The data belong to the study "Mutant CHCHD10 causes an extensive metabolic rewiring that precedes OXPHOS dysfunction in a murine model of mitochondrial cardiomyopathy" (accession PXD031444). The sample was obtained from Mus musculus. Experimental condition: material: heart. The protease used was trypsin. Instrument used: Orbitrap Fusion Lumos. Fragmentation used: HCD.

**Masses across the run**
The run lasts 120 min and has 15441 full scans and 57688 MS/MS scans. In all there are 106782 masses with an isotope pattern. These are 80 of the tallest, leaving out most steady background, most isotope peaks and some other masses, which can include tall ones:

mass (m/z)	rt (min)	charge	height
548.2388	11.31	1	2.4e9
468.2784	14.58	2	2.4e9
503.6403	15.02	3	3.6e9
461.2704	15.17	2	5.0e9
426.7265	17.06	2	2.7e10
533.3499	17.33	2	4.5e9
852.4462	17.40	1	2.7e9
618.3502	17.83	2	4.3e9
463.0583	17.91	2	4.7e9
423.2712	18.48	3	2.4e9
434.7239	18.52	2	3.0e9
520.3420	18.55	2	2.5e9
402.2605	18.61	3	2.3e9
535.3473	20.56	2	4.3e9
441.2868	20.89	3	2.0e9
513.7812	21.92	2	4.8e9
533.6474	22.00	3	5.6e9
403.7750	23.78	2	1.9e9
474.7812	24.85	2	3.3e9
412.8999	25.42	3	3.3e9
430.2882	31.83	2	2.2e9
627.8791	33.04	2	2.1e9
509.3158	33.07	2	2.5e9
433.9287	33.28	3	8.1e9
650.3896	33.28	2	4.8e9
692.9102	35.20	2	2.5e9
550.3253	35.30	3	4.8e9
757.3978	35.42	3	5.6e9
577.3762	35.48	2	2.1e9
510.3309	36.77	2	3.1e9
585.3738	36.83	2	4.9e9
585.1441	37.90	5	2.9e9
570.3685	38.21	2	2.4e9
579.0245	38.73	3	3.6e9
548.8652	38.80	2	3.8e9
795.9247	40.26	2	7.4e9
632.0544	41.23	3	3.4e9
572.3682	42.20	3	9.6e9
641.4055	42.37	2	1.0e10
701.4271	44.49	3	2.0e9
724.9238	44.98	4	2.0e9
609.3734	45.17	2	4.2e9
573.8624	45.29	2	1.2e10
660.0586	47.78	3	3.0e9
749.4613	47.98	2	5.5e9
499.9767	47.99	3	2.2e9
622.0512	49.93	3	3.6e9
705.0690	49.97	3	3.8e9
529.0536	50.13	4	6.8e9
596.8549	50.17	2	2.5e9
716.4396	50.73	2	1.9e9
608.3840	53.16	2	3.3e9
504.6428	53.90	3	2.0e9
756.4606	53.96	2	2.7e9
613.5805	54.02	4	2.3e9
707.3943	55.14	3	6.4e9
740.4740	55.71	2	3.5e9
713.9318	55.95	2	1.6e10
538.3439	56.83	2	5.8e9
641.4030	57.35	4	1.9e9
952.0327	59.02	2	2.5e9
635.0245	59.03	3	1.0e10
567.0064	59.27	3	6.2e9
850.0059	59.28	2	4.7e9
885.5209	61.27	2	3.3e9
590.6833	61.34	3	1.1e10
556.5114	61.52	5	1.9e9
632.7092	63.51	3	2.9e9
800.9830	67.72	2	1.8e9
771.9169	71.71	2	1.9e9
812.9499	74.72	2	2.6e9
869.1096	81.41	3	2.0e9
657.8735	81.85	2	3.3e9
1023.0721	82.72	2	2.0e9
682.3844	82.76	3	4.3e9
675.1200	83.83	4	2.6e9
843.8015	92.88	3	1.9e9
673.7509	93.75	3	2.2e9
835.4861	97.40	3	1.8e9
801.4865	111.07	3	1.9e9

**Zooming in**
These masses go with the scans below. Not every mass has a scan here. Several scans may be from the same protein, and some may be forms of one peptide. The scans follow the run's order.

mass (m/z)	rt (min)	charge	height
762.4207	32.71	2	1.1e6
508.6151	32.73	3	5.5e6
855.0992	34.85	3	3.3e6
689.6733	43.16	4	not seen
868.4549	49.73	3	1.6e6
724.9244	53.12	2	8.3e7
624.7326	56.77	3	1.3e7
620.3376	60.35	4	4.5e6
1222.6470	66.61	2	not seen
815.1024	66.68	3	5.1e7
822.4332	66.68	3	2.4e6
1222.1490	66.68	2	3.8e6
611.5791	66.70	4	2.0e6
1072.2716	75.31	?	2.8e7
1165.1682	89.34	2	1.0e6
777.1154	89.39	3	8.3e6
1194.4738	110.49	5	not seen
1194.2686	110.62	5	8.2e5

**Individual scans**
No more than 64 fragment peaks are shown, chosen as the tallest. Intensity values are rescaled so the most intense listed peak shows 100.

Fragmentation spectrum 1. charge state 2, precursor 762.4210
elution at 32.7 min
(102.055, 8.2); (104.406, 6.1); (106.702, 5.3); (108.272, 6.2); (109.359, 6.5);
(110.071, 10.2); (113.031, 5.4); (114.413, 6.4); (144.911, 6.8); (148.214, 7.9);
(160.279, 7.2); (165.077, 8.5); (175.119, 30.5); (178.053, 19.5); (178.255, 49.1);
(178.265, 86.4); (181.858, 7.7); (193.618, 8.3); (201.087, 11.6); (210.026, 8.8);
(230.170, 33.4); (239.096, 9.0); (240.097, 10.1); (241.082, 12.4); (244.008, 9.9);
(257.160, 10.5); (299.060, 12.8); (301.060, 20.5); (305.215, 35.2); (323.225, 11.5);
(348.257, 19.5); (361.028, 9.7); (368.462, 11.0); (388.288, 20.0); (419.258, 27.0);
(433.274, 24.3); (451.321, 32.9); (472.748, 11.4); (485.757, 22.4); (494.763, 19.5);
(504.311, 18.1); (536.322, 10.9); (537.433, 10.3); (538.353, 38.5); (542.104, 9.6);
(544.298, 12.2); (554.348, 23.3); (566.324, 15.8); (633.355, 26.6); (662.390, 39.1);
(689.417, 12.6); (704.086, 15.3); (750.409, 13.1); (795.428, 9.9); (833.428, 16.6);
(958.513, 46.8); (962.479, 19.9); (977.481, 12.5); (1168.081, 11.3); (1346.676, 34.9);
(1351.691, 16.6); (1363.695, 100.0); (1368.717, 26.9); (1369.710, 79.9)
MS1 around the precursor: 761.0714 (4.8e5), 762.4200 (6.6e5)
ID: [TMTpro]-NFPSHTVYVR
Certainty: 0.98
From: Titin (Ttn, A2ASS6)
Fragment annotation: [(175.119, "y(1)"), (536.322, "y(4)"), (958.513, "y(8)"), (419.258, "b(1)"), (566.324, "b(2)"), (750.409, "b(4)"), (494.763, "b(6)^2"), (544.298, "b(7)^2"), (257.160, "y(2)-NH3"), (485.757, "b(6)-H2O^2"), (110.071, "imm(H)"), (305.215, "cleaved tag")]

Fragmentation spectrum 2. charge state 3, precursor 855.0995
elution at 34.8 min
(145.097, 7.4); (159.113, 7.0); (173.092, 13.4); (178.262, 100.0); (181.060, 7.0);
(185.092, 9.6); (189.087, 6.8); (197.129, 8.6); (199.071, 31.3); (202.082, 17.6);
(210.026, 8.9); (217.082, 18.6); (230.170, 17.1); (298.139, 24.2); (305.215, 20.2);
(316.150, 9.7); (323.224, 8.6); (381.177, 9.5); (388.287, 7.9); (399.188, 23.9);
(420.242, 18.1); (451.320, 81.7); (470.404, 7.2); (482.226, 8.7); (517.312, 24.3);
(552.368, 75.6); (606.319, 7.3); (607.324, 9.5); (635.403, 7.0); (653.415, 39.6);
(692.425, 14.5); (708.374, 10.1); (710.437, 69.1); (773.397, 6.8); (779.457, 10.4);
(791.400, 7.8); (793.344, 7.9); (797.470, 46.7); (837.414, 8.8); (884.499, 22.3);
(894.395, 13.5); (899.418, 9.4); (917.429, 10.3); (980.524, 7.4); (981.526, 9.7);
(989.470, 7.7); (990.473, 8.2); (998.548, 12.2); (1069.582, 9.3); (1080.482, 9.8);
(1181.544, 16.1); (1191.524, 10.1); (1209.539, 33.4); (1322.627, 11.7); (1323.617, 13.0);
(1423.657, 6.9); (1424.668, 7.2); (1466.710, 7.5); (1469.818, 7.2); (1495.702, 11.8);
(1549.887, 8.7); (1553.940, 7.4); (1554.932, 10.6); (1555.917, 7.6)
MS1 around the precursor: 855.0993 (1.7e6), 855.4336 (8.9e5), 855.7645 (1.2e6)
ID: ESVTTDAGRYEITAANSSGTTK[TMTpro]
Certainty: 0.99
From: Titin (Ttn, A2ASS6)
Fragment annotation: [(451.320, "y(1)"), (552.368, "y(2)"), (653.415, "y(3)"), (710.437, "y(4)"), (797.470, "y(5)"), (884.499, "y(6)"), (998.548, "y(7)"), (1069.582, "y(8)"), (217.082, "b(2)"), (316.150, "b(3)"), (917.429, "b(9)"), (1209.539, "b(11)"), (1322.627, "b(12)"), (635.403, "y(3)-H2O"), (692.425, "y(4)-H2O"), (779.457, "y(5)-H2O"), (980.524, "y(7)-H2O"), (981.526, "y(7)-NH3"), (199.071, "b(2)-H2O"), (298.139, "b(3)-H2O"), (399.188, "b(4)-H2O"), (899.418, "b(9)-H2O"), (1191.524, "b(11)-H2O"), (189.087, "a(2)"), (1181.544, "a(11)"), (145.097, "int(TA-CO)"), (173.092, "int(TA)"), (202.082, "int(NS)"), (305.215, "cleaved tag")]

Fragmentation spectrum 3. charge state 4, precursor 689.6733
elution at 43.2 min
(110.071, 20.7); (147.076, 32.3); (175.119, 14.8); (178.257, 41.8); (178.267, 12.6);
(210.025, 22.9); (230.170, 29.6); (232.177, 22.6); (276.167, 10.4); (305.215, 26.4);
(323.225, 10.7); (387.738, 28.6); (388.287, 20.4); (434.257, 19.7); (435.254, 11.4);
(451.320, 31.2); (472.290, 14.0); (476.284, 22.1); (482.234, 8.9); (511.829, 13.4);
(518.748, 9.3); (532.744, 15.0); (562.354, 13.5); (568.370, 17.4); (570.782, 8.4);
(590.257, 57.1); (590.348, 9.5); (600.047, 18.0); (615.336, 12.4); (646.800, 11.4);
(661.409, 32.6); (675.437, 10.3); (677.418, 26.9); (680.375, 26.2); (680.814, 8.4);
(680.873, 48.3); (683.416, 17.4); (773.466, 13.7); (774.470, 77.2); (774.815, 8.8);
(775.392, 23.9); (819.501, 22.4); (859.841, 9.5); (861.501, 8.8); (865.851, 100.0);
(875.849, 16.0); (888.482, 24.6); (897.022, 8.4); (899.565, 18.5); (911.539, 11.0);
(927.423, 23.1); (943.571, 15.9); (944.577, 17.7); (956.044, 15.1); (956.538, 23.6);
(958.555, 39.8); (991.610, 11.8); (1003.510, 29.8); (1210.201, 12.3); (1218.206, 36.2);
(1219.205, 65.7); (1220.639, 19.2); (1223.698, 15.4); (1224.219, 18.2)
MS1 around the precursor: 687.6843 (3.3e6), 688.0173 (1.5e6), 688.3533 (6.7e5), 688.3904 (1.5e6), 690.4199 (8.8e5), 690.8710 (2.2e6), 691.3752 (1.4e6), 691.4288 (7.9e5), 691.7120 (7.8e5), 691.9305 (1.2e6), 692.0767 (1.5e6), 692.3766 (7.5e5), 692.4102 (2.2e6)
ID: [TMTpro]-EGVK[TMTpro]ITEK[TMTpro]PSPPEK[TMTpro]
Certainty: 0.99
From: Titin (Ttn, A2ASS6)
Fragment annotation: [(451.320, "y(1)"), (677.418, "y(3)"), (774.470, "y(4)"), (387.738, "y(4)^2"), (861.501, "y(5)"), (958.555, "y(6)"), (774.815, "y(13)^3"), (434.257, "b(1)"), (590.348, "b(3)"), (511.829, "b(4)^2"), (568.370, "b(5)^2"), (683.416, "b(7)^2"), (899.565, "b(8)^2"), (600.047, "b(8)^3"), (991.610, "b(10)^2"), (661.409, "b(10)^3"), (562.354, "a(3)"), (305.215, "cleaved tag")]

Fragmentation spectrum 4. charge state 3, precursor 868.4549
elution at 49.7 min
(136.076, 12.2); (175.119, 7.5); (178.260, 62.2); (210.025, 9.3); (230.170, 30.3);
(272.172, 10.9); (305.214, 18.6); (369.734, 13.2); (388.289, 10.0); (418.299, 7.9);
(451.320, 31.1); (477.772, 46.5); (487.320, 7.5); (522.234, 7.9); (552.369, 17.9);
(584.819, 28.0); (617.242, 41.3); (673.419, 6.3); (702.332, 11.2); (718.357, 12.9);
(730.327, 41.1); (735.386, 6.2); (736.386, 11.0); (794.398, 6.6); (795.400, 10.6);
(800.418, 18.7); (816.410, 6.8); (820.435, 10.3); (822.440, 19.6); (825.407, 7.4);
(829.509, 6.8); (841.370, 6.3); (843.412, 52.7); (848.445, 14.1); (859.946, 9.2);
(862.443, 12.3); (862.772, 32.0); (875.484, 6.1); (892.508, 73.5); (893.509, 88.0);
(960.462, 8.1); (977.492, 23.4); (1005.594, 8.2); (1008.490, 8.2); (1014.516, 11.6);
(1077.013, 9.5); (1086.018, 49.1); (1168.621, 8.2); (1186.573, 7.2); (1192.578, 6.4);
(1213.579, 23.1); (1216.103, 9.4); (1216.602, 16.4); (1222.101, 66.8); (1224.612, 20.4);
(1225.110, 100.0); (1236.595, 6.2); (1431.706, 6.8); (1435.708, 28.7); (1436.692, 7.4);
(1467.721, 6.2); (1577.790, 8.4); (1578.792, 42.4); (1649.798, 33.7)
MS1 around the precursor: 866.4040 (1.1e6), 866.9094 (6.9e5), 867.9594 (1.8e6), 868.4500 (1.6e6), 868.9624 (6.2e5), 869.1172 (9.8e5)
ID: [TMTpro]-EREEEPVFDVDSEMRK[TMTpro]
Certainty: 0.90
From: Titin (Ttn, A2ASS6)
Fragment annotation: [(451.320, "y(1)"), (369.734, "y(3)^2"), (477.772, "y(5)^2"), (1168.621, "y(7)"), (584.819, "y(7)^2"), (848.445, "b(4)"), (977.492, "b(5)"), (1435.708, "b(9)"), (718.357, "b(9)^2"), (1649.798, "b(11)"), (825.407, "b(11)^2"), (1077.013, "b(15)^2"), (960.462, "b(5)-NH3"), (862.443, "p-H2O^3"), (862.772, "p-NH3^3"), (305.214, "cleaved tag")]

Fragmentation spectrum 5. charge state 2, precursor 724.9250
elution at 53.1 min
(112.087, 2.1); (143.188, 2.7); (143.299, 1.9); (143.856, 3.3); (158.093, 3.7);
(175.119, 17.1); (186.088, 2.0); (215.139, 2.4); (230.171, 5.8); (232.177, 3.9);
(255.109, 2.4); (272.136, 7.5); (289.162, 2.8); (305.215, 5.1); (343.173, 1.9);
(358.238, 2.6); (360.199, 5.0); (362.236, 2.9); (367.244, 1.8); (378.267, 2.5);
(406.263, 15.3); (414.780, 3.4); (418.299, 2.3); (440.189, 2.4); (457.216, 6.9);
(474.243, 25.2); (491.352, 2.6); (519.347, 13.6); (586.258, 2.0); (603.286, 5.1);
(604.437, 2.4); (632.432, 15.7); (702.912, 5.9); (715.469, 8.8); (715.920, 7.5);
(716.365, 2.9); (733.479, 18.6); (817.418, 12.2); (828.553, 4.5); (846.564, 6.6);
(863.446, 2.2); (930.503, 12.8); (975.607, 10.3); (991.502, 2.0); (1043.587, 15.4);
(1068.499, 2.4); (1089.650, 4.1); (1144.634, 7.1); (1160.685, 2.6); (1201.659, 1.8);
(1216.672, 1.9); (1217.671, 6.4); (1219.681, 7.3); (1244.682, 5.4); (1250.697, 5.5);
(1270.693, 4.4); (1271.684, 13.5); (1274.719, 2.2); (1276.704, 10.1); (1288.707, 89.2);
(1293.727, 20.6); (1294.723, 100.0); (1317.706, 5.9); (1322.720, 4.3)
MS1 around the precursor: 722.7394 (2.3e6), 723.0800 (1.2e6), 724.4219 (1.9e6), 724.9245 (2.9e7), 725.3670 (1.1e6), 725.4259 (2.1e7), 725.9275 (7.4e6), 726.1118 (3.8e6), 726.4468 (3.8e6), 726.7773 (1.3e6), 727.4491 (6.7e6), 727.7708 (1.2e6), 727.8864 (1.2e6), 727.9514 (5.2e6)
ID: [TMTpro]-TLLTIENANR
Certainty: 0.99
From: Titin (Ttn, A2ASS6)
Fragment annotation: [(175.119, "y(1)"), (289.162, "y(2)"), (360.199, "y(3)"), (474.243, "y(4)"), (603.286, "y(5)"), (716.365, "y(6)"), (817.418, "y(7)"), (930.503, "y(8)"), (1043.587, "y(9)"), (406.263, "b(1)"), (519.347, "b(2)"), (632.432, "b(3)"), (733.479, "b(4)"), (846.564, "b(5)"), (975.607, "b(6)"), (1089.650, "b(7)"), (1160.685, "b(8)"), (1274.719, "b(9)"), (158.093, "y(1)-NH3"), (272.136, "y(2)-NH3"), (343.173, "y(3)-NH3"), (457.216, "y(4)-NH3"), (586.258, "y(5)-NH3"), (715.469, "b(4)-H2O"), (828.553, "b(5)-H2O"), (378.267, "a(1)"), (491.352, "a(2)"), (604.437, "a(3)"), (715.920, "p-H2O^2"), (186.088, "int(NA)"), (215.139, "int(LT)"), (112.087, "imm(R-NH3)"), (305.215, "cleaved tag")]

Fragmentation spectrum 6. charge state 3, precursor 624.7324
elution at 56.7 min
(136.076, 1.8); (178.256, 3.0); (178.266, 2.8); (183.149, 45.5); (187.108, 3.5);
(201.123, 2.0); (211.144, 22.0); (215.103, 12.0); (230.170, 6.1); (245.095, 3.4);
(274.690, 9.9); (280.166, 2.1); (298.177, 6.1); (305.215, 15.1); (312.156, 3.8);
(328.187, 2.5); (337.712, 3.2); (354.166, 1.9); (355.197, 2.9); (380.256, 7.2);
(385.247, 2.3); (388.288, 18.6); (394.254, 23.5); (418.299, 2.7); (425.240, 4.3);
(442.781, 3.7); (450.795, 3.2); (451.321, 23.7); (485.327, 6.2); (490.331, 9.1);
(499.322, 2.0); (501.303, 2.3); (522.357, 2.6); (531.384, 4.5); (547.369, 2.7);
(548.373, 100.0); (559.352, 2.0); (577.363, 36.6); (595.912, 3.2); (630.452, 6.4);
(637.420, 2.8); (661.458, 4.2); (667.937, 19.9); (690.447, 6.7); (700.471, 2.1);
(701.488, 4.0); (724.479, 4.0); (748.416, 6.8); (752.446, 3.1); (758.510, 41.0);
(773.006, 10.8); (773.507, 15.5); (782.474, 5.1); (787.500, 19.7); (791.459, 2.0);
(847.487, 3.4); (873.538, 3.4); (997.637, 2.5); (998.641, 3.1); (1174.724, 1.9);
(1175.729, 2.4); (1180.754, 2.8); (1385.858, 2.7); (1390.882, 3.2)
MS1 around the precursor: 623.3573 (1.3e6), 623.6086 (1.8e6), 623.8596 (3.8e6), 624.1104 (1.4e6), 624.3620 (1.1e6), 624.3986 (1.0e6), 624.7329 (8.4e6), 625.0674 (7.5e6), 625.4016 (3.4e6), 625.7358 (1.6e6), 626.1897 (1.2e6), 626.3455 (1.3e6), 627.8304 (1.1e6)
ID: VDIPISGK[TMTpro]PLPK[TMTpro]
Certainty: 0.99
From: Titin (Ttn, A2ASS6)
Fragment annotation: [(451.321, "y(1)"), (548.373, "y(2)"), (274.690, "y(2)^2"), (661.458, "y(3)"), (758.510, "y(4)"), (595.912, "y(5)^2"), (667.937, "y(7)^2"), (724.479, "y(8)^2"), (773.006, "y(9)^2"), (215.103, "b(2)"), (328.187, "b(3)"), (425.240, "b(4)"), (187.108, "a(2)"), (183.149, "int(IP-CO)"), (201.123, "int(IS)"), (211.144, "int(IP)"), (280.166, "int(PIS-H2O)"), (298.177, "int(PIS)"), (355.197, "int(PISG)"), (490.331, "int(GK[TMTpro])"), (559.352, "int(SGK[TMTpro]-H2O)"), (577.363, "int(SGK[TMTpro])"), (690.447, "int(ISGK[TMTpro])"), (700.471, "int(GK[TMTpro]PL)"), (787.500, "int(PISGK[TMTpro])"), (305.215, "cleaved tag"), (773.507, "y(9)^2 iso1")]

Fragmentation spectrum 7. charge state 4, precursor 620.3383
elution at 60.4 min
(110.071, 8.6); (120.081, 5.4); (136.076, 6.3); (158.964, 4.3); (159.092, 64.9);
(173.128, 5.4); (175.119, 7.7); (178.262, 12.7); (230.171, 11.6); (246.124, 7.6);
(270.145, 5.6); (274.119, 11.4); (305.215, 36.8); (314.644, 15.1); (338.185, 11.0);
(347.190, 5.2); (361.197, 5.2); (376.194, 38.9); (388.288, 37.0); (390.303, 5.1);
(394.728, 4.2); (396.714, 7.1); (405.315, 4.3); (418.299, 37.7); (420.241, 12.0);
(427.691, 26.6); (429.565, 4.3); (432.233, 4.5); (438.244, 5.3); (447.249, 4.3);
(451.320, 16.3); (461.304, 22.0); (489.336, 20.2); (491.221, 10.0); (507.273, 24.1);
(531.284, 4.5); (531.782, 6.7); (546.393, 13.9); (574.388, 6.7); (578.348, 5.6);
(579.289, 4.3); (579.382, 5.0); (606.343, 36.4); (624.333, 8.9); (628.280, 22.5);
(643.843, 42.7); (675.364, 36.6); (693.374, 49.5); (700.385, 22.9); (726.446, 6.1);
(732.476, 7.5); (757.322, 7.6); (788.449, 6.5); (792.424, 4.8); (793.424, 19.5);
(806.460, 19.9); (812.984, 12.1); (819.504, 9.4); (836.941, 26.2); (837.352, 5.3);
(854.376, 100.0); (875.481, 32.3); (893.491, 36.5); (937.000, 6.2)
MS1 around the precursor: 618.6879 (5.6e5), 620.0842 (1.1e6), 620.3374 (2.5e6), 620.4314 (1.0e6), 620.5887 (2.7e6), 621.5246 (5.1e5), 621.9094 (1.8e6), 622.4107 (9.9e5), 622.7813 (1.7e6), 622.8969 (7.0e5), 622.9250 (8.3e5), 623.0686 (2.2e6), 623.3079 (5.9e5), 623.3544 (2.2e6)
ID: [TMTpro]-DSVSLSWLK[TMTpro]PEHDGGSR
Certainty: 0.99
From: Titin (Ttn, A2ASS6)
Fragment annotation: [(175.119, "y(1)"), (376.194, "y(4)"), (491.221, "y(5)"), (628.280, "y(6)"), (314.644, "y(6)^2"), (757.322, "y(7)"), (854.376, "y(8)"), (427.691, "y(8)^2"), (643.843, "y(9)^2"), (429.565, "y(9)^3"), (700.385, "y(10)^2"), (793.424, "y(11)^2"), (836.941, "y(12)^2"), (937.000, "y(14)^2"), (420.241, "b(1)"), (507.273, "b(2)"), (606.343, "b(3)"), (693.374, "b(4)"), (806.460, "b(5)"), (893.491, "b(6)"), (812.984, "b(9)^2"), (837.352, "y(8)-NH3"), (675.364, "b(4)-H2O"), (788.449, "b(5)-H2O"), (875.481, "b(6)-H2O"), (578.348, "a(3)"), (246.124, "int(SW-CO)"), (274.119, "int(SW)"), (546.393, "int(LK[TMTpro])"), (732.476, "int(WLK[TMTpro])"), (819.504, "int(SWLK[TMTpro])"), (110.071, "imm(H)"), (159.092, "imm(W)"), (305.215, "cleaved tag")]

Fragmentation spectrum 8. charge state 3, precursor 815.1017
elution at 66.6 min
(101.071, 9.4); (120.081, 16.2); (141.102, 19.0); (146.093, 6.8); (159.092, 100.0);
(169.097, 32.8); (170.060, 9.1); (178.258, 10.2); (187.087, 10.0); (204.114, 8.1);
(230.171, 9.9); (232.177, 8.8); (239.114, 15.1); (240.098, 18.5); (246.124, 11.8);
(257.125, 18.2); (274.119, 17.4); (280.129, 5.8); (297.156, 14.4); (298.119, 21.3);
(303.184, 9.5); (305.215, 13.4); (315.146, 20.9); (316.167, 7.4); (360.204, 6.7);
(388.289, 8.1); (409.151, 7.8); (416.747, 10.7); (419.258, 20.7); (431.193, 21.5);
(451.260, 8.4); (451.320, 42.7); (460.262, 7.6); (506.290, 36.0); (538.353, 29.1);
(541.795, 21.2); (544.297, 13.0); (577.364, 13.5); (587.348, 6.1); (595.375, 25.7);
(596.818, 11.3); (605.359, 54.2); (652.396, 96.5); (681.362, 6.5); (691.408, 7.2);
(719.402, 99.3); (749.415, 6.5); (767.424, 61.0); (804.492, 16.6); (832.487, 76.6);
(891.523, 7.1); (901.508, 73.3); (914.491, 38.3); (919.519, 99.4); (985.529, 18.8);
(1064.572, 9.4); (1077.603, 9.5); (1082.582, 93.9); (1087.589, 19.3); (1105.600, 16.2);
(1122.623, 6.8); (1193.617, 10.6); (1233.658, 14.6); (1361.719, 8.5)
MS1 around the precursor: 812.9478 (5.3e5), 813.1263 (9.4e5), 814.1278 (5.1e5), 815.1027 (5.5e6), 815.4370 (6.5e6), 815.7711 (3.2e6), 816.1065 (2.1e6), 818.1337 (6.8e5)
ID: [TMTpro]-NSVNLSWQQPAFDGGSK[TMTpro]
Certainty: 0.99
From: Titin (Ttn, A2ASS6)
Fragment annotation: [(451.320, "y(1)"), (538.353, "y(2)"), (595.375, "y(3)"), (652.396, "y(4)"), (767.424, "y(5)"), (914.491, "y(6)"), (985.529, "y(7)"), (1082.582, "y(8)"), (541.795, "y(8)^2"), (419.258, "b(1)"), (506.290, "b(2)"), (605.359, "b(3)"), (719.402, "b(4)"), (832.487, "b(5)"), (919.519, "b(6)"), (1105.600, "b(7)"), (1233.658, "b(8)"), (1361.719, "b(9)"), (749.415, "y(5)-H2O"), (1064.572, "y(8)-H2O"), (1193.617, "y(9)-NH3"), (596.818, "y(9)-H2O^2"), (587.348, "b(3)-H2O"), (901.508, "b(6)-H2O"), (1087.589, "b(7)-H2O"), (577.364, "a(3)"), (691.408, "a(4)"), (804.492, "a(5)"), (891.523, "a(6)"), (1077.603, "a(7)"), (141.102, "int(PA-CO)"), (169.097, "int(PA)"), (246.124, "int(SW-CO)"), (257.125, "int(QQ)"), (274.119, "int(SW)"), (297.156, "int(QPA)"), (315.146, "int(WQ)"), (316.167, "int(PAF)"), (431.193, "int(PAFD)"), (101.071, "imm(Q)"), (120.081, "imm(F)"), (159.092, "imm(W)"), (305.215, "cleaved tag")]

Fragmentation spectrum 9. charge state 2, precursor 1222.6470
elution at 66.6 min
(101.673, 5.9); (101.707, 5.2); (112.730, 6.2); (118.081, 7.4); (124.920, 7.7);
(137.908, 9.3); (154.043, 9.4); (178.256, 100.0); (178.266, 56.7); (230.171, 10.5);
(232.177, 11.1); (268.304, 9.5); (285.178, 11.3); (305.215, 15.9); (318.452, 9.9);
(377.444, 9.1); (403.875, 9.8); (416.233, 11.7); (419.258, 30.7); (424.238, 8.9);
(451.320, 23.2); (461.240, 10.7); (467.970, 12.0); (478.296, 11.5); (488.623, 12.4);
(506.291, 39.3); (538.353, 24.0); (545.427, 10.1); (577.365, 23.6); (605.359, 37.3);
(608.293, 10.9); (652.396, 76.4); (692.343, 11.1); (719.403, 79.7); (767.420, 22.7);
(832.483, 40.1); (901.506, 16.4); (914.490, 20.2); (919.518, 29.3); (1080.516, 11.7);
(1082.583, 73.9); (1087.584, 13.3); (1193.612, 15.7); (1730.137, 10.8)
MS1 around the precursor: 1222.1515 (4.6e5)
ID: [TMTpro]-NSVNLSWQQPAFDGGSK[TMTpro] via the M+1 peak
Certainty: 0.95
From: Titin (Ttn, A2ASS6)
Fragment annotation: [(451.320, "y(1)"), (538.353, "y(2)"), (652.396, "y(4)"), (767.420, "y(5)"), (914.490, "y(6)"), (1082.583, "y(8)"), (419.258, "b(1)"), (506.291, "b(2)"), (605.359, "b(3)"), (719.403, "b(4)"), (832.483, "b(5)"), (919.518, "b(6)"), (1193.612, "y(9)-NH3"), (901.506, "b(6)-H2O"), (1087.584, "b(7)-H2O"), (478.296, "a(2)"), (577.365, "a(3)"), (305.215, "cleaved tag")]

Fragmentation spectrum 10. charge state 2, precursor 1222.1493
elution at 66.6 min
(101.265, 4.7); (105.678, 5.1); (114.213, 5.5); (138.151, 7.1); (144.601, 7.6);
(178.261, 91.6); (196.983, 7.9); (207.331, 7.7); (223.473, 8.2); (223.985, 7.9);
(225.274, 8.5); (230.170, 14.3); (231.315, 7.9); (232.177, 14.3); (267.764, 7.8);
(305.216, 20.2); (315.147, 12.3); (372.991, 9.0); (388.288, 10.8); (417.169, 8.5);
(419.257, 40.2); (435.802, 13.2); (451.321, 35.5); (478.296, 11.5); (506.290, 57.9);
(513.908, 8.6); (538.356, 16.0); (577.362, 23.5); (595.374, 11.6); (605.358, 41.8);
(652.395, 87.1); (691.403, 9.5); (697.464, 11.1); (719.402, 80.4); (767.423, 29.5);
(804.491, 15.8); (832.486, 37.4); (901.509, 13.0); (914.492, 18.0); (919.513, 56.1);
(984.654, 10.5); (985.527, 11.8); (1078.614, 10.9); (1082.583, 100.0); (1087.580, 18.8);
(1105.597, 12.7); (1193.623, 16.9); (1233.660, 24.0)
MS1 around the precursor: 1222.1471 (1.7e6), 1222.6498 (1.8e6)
Same neutral mass as scan 8, in a different charge state and at about the same time. Shared peaks include that scan's y(1), y(2), y(3), y(4), y(5), y(6), y(7) and y(8).
ID: [TMTpro]-NSVNLSWQQPAFDGGSK[TMTpro]
Certainty: 0.99
From: Titin (Ttn, A2ASS6)
Fragment annotation: [(451.321, "y(1)"), (538.356, "y(2)"), (595.374, "y(3)"), (652.395, "y(4)"), (767.423, "y(5)"), (914.492, "y(6)"), (985.527, "y(7)"), (1082.583, "y(8)"), (419.257, "b(1)"), (506.290, "b(2)"), (605.358, "b(3)"), (719.402, "b(4)"), (832.486, "b(5)"), (919.513, "b(6)"), (1105.597, "b(7)"), (1233.660, "b(8)"), (1193.623, "y(9)-NH3"), (901.509, "b(6)-H2O"), (1087.580, "b(7)-H2O"), (478.296, "a(2)"), (577.362, "a(3)"), (691.403, "a(4)"), (804.491, "a(5)"), (315.147, "int(WQ)"), (305.216, "cleaved tag")]

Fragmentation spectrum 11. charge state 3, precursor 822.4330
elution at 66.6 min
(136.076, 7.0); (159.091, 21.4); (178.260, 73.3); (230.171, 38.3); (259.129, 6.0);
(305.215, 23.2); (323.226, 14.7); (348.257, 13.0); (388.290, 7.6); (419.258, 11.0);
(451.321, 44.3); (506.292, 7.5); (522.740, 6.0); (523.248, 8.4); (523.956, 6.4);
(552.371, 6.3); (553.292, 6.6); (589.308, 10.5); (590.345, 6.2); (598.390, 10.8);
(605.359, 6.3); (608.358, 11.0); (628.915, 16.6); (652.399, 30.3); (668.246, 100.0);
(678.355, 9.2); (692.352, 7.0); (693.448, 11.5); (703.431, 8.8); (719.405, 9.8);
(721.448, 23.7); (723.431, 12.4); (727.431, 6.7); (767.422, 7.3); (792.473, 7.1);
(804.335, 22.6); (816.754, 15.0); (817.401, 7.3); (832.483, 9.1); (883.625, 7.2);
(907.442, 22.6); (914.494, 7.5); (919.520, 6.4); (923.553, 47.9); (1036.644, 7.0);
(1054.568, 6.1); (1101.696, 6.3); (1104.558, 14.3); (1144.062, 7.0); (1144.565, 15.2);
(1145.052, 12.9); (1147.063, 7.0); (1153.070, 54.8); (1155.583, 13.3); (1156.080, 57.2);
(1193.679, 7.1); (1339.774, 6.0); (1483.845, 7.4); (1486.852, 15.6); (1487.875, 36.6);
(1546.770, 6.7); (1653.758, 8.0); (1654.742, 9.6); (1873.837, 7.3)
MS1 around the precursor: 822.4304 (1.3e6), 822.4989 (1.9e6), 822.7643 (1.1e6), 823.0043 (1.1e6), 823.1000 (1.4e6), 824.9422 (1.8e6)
ID: no confident match

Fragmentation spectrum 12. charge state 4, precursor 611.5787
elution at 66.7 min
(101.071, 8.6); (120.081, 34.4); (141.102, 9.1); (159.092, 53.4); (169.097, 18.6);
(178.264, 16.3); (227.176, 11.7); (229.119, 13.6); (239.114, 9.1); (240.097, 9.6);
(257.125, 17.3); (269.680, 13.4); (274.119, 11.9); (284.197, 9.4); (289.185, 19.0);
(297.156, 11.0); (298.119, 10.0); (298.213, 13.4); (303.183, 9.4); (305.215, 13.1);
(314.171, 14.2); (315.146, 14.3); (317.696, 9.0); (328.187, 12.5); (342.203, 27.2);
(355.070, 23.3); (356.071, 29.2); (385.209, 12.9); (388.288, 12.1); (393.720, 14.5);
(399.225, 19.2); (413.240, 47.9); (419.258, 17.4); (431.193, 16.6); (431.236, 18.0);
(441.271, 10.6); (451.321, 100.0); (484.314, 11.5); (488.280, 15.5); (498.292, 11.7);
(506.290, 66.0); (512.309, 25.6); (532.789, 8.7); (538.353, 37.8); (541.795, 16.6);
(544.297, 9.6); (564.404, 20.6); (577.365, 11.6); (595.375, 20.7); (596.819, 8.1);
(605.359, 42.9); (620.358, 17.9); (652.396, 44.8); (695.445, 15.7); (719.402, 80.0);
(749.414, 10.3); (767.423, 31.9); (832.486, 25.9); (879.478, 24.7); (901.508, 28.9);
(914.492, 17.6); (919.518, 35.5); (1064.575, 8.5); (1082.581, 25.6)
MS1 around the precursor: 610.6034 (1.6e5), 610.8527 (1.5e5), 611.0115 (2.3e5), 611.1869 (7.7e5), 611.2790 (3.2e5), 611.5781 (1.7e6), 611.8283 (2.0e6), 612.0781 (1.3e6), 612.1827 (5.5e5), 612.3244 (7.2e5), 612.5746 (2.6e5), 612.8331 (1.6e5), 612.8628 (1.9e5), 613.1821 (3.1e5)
Same neutral mass as scan 10, in a different charge state and at about the same time. Recurring here: that scan's b(6), y(1), y(2), y(3), y(4), y(5), y(6) and y(8).
ID: [TMTpro]-NSVNLSWQQPAFDGGSK[TMTpro]
Certainty: 0.99
From: Titin (Ttn, A2ASS6)
Fragment annotation: [(451.321, "y(1)"), (538.353, "y(2)"), (269.680, "y(2)^2"), (595.375, "y(3)"), (652.396, "y(4)"), (767.423, "y(5)"), (914.492, "y(6)"), (1082.581, "y(8)"), (541.795, "y(8)^2"), (419.258, "b(1)"), (506.290, "b(2)"), (605.359, "b(3)"), (719.402, "b(4)"), (832.486, "b(5)"), (919.518, "b(6)"), (289.185, "y(3)-H2O^2"), (317.696, "y(4)-H2O^2"), (749.414, "y(5)-H2O"), (1064.575, "y(8)-H2O"), (532.789, "y(8)-H2O^2"), (596.819, "y(9)-H2O^2"), (488.280, "b(2)-H2O"), (901.508, "b(6)-H2O"), (577.365, "a(3)"), (141.102, "int(PA-CO)"), (169.097, "int(PA)"), (257.125, "int(QQ)"), (274.119, "int(SW)"), (297.156, "int(QPA)"), (315.146, "int(WQ)"), (431.193, "int(PAFD)"), (101.071, "imm(Q)"), (120.081, "imm(F)"), (159.092, "imm(W)"), (305.215, "cleaved tag")]

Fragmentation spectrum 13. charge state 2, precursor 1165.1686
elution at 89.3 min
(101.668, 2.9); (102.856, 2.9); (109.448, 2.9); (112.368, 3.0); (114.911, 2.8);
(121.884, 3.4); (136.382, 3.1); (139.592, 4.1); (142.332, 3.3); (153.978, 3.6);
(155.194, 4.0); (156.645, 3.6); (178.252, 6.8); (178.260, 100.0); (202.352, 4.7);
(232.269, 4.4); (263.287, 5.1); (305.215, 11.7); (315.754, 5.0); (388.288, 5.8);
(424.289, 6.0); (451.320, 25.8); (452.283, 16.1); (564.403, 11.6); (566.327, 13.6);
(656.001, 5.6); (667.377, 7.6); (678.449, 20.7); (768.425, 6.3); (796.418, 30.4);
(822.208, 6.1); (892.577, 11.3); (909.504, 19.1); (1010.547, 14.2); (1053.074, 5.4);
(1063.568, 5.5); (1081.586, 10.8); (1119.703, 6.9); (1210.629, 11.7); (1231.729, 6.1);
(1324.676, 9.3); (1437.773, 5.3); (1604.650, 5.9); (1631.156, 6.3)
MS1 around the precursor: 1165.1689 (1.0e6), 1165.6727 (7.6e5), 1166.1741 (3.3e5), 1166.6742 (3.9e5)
ID: [TMTpro]-FNTEITAENLTINLK[TMTpro]
Certainty: 0.99
From: Titin (Ttn, A2ASS6)
Fragment annotation: [(451.320, "y(1)"), (564.403, "y(2)"), (678.449, "y(3)"), (892.577, "y(5)"), (1119.703, "y(7)"), (452.283, "b(1)"), (566.327, "b(2)"), (667.377, "b(3)"), (796.418, "b(4)"), (909.504, "b(5)"), (1010.547, "b(6)"), (1081.586, "b(7)"), (1210.629, "b(8)"), (1324.676, "b(9)"), (1437.773, "b(10)"), (1231.729, "y(8)-NH3"), (1063.568, "b(7)-H2O"), (424.289, "a(1)"), (768.425, "a(4)"), (305.215, "cleaved tag")]

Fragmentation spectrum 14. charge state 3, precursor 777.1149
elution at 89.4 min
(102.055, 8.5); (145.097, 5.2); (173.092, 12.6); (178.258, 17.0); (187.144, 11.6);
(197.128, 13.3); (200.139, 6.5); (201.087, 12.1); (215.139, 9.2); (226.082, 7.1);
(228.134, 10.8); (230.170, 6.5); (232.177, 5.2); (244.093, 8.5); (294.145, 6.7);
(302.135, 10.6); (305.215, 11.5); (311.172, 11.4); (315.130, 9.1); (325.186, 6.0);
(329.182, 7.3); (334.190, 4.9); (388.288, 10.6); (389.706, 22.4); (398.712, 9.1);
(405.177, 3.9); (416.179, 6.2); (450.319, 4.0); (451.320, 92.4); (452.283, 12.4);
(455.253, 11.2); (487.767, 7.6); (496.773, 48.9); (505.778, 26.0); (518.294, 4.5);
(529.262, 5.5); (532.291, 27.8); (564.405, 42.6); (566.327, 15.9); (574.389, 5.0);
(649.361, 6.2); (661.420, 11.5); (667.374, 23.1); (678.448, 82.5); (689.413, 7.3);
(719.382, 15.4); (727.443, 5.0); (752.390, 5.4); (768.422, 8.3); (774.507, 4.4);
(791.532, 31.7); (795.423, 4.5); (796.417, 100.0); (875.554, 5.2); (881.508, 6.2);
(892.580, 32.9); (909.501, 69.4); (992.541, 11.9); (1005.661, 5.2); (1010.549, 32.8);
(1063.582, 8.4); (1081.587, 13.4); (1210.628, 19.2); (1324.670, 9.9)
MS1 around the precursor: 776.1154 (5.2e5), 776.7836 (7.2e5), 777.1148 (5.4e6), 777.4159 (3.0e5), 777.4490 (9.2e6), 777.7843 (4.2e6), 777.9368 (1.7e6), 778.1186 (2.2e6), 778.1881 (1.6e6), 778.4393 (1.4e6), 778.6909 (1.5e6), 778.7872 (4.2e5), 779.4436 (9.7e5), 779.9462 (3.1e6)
The same neutral mass as scan 13, in a different charge state and at about the same time. Shared peaks include that scan's b(6), b(7), b(8), b(9), y(1), y(2), y(3) and y(5).
ID: [TMTpro]-FNTEITAENLTINLK[TMTpro]
Certainty: 0.99
From: Titin (Ttn, A2ASS6)
Fragment annotation: [(451.320, "y(1)"), (564.405, "y(2)"), (678.448, "y(3)"), (791.532, "y(4)"), (892.580, "y(5)"), (1005.661, "y(6)"), (452.283, "b(1)"), (566.327, "b(2)"), (667.374, "b(3)"), (796.417, "b(4)"), (909.501, "b(5)"), (1010.549, "b(6)"), (1081.587, "b(7)"), (1210.628, "b(8)"), (1324.670, "b(9)"), (661.420, "y(3)-NH3"), (774.507, "y(4)-NH3"), (875.554, "y(5)-NH3"), (649.361, "b(3)-H2O"), (992.541, "b(6)-H2O"), (1063.582, "b(7)-H2O"), (768.422, "a(4)"), (881.508, "a(5)"), (145.097, "int(TA-CO)"), (173.092, "int(TA)"), (187.144, "int(IT-CO)"), (197.128, "int(IT-H2O)"), (200.139, "int(NL-CO)"), (201.087, "int(AE)"), (215.139, "int(IT)"), (226.082, "int(EN-H2O)"), (228.134, "int(NL)"), (244.093, "int(EN)"), (302.135, "int(TAE)"), (311.172, "int(NLT-H2O)"), (315.130, "int(AEN)"), (329.182, "int(NLT)"), (416.179, "int(TAEN)"), (102.055, "imm(E)"), (305.215, "cleaved tag")]

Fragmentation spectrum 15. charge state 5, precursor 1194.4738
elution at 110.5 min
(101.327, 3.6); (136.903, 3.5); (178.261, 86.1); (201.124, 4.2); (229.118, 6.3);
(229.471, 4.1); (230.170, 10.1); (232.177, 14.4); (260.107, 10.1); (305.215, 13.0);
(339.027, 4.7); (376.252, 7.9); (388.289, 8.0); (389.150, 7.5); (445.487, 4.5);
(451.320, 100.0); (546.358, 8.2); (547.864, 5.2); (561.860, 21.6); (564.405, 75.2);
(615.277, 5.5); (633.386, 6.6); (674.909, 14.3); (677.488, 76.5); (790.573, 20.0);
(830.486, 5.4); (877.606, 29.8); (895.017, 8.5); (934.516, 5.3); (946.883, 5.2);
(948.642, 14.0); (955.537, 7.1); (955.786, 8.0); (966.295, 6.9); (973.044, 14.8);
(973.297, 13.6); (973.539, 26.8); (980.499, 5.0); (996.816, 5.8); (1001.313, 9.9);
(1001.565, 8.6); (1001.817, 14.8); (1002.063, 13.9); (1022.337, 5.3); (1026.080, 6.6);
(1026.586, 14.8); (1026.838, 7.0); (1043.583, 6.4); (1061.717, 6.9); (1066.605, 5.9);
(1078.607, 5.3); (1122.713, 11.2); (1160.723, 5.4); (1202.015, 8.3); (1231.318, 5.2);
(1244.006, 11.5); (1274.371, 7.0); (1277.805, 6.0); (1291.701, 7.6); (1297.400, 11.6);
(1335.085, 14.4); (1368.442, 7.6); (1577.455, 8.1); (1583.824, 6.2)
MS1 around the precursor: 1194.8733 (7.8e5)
ID: [TMTpro]-AGISGK[TMTpro]PEPTIEWYK[TMTpro]DDK[TMTpro]ELQTNALVC[Carbamidomethyl]VENSTDLASILIK[TMTpro] via the M+1 peak
Certainty: 0.80
Other possibilities: anything else (0.20)
From: Titin (Ttn, A2ASS6), if the peptide is right
Fragment annotation: [(451.320, "y(1)"), (564.405, "y(2)"), (677.488, "y(3)"), (790.573, "y(4)"), (877.606, "y(5)"), (948.642, "y(6)"), (1061.717, "y(7)"), (1277.805, "y(9)"), (376.252, "b(1)"), (546.358, "b(3)"), (633.386, "b(4)"), (1122.713, "b(6)"), (561.860, "b(6)^2"), (674.909, "b(8)^2"), (895.017, "b(12)^2"), (1066.605, "y(17)-H2O^2"), (201.124, "int(IS)"), (229.118, "int(VE)"), (260.107, "int(VC[Carbamidomethyl])"), (389.150, "int(C[Carbamidomethyl]VE)"), (305.215, "cleaved tag")]

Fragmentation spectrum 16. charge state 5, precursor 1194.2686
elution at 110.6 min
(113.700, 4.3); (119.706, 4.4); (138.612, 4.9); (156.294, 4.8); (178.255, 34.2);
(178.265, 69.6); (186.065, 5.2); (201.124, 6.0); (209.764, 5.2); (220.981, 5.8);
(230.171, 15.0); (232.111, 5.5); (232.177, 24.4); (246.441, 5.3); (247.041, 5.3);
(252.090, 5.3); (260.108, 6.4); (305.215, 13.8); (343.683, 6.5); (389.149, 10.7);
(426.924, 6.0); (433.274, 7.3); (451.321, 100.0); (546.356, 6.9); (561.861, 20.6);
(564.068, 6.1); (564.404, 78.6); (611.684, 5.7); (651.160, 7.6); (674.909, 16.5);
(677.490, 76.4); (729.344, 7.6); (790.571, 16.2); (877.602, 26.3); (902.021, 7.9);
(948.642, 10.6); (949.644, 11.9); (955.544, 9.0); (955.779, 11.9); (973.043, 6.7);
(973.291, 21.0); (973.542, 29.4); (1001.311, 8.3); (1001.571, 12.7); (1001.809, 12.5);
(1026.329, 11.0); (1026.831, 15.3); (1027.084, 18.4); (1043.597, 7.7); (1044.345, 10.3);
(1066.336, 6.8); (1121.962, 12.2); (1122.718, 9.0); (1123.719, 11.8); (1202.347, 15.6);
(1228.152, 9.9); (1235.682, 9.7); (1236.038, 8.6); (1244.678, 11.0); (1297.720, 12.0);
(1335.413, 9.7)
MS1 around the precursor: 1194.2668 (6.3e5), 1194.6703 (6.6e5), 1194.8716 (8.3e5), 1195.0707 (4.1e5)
ID: [TMTpro]-AGISGK[TMTpro]PEPTIEWYK[TMTpro]DDK[TMTpro]ELQTNALVC[Carbamidomethyl]VENSTDLASILIK[TMTpro]
Certainty: 0.90
From: Titin (Ttn, A2ASS6)
Fragment annotation: [(451.321, "y(1)"), (564.404, "y(2)"), (677.490, "y(3)"), (790.571, "y(4)"), (877.602, "y(5)"), (948.642, "y(6)"), (433.274, "b(2)"), (546.356, "b(3)"), (1122.718, "b(6)"), (561.861, "b(6)^2"), (674.909, "b(8)^2"), (389.149, "int(C[Carbamidomethyl]VE)"), (305.215, "cleaved tag"), (949.644, "y(6) iso1"), (1123.719, "b(6) iso1")]

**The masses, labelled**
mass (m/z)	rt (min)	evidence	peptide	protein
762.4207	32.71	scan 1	[TMTpro]-NFPSHTVYVR	Ttn
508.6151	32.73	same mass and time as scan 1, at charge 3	[TMTpro]-NFPSHTVYVR	Ttn
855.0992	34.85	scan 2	ESVTTDAGRYEITAANSSGTTK[TMTpro]	Ttn
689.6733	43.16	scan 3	[TMTpro]-EGVK[TMTpro]ITEK[TMTpro]PSPPEK[TMTpro]	Ttn
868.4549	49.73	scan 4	[TMTpro]-EREEEPVFDVDSEMRK[TMTpro]	Ttn
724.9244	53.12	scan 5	[TMTpro]-TLLTIENANR	Ttn
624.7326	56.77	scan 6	VDIPISGK[TMTpro]PLPK[TMTpro]	Ttn
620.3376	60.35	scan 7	[TMTpro]-DSVSLSWLK[TMTpro]PEHDGGSR	Ttn
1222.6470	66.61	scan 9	[TMTpro]-NSVNLSWQQPAFDGGSK[TMTpro] via the M+1 peak	Ttn
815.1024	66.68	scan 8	[TMTpro]-NSVNLSWQQPAFDGGSK[TMTpro]	Ttn
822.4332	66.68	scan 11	no label	-
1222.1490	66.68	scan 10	[TMTpro]-NSVNLSWQQPAFDGGSK[TMTpro]	Ttn
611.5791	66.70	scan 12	[TMTpro]-NSVNLSWQQPAFDGGSK[TMTpro]	Ttn
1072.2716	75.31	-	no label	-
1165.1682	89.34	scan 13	[TMTpro]-FNTEITAENLTINLK[TMTpro]	Ttn
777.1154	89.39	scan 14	[TMTpro]-FNTEITAENLTINLK[TMTpro]	Ttn
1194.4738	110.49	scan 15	[TMTpro]-AGISGK[TMTpro]PEPTIEWYK[TMTpro]DDK[TMTpro]ELQTNALVC[Carbamidomethyl]VENSTDLASILIK[TMTpro] via the M+1 peak (uncertain)	Ttn, if the peptide is right
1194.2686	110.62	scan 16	[TMTpro]-AGISGK[TMTpro]PEPTIEWYK[TMTpro]DDK[TMTpro]ELQTNALVC[Carbamidomethyl]VENSTDLASILIK[TMTpro]	Ttn

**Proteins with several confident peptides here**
- Scans 1, 2, 3, 4, 5, 6, 7, 8, 9, 10, 12, 13, 14 and 16: 10 peptides of Titin (Ttn, A2ASS6). These scans cover residues 27968-27983, 28029-28038, 28156-28169, 28178-28194, 28269-28278, 28285-28296, 28312-28348, 28571-28587 and 28683-28722 of its 35213 residues. Scan 15 may belong here too.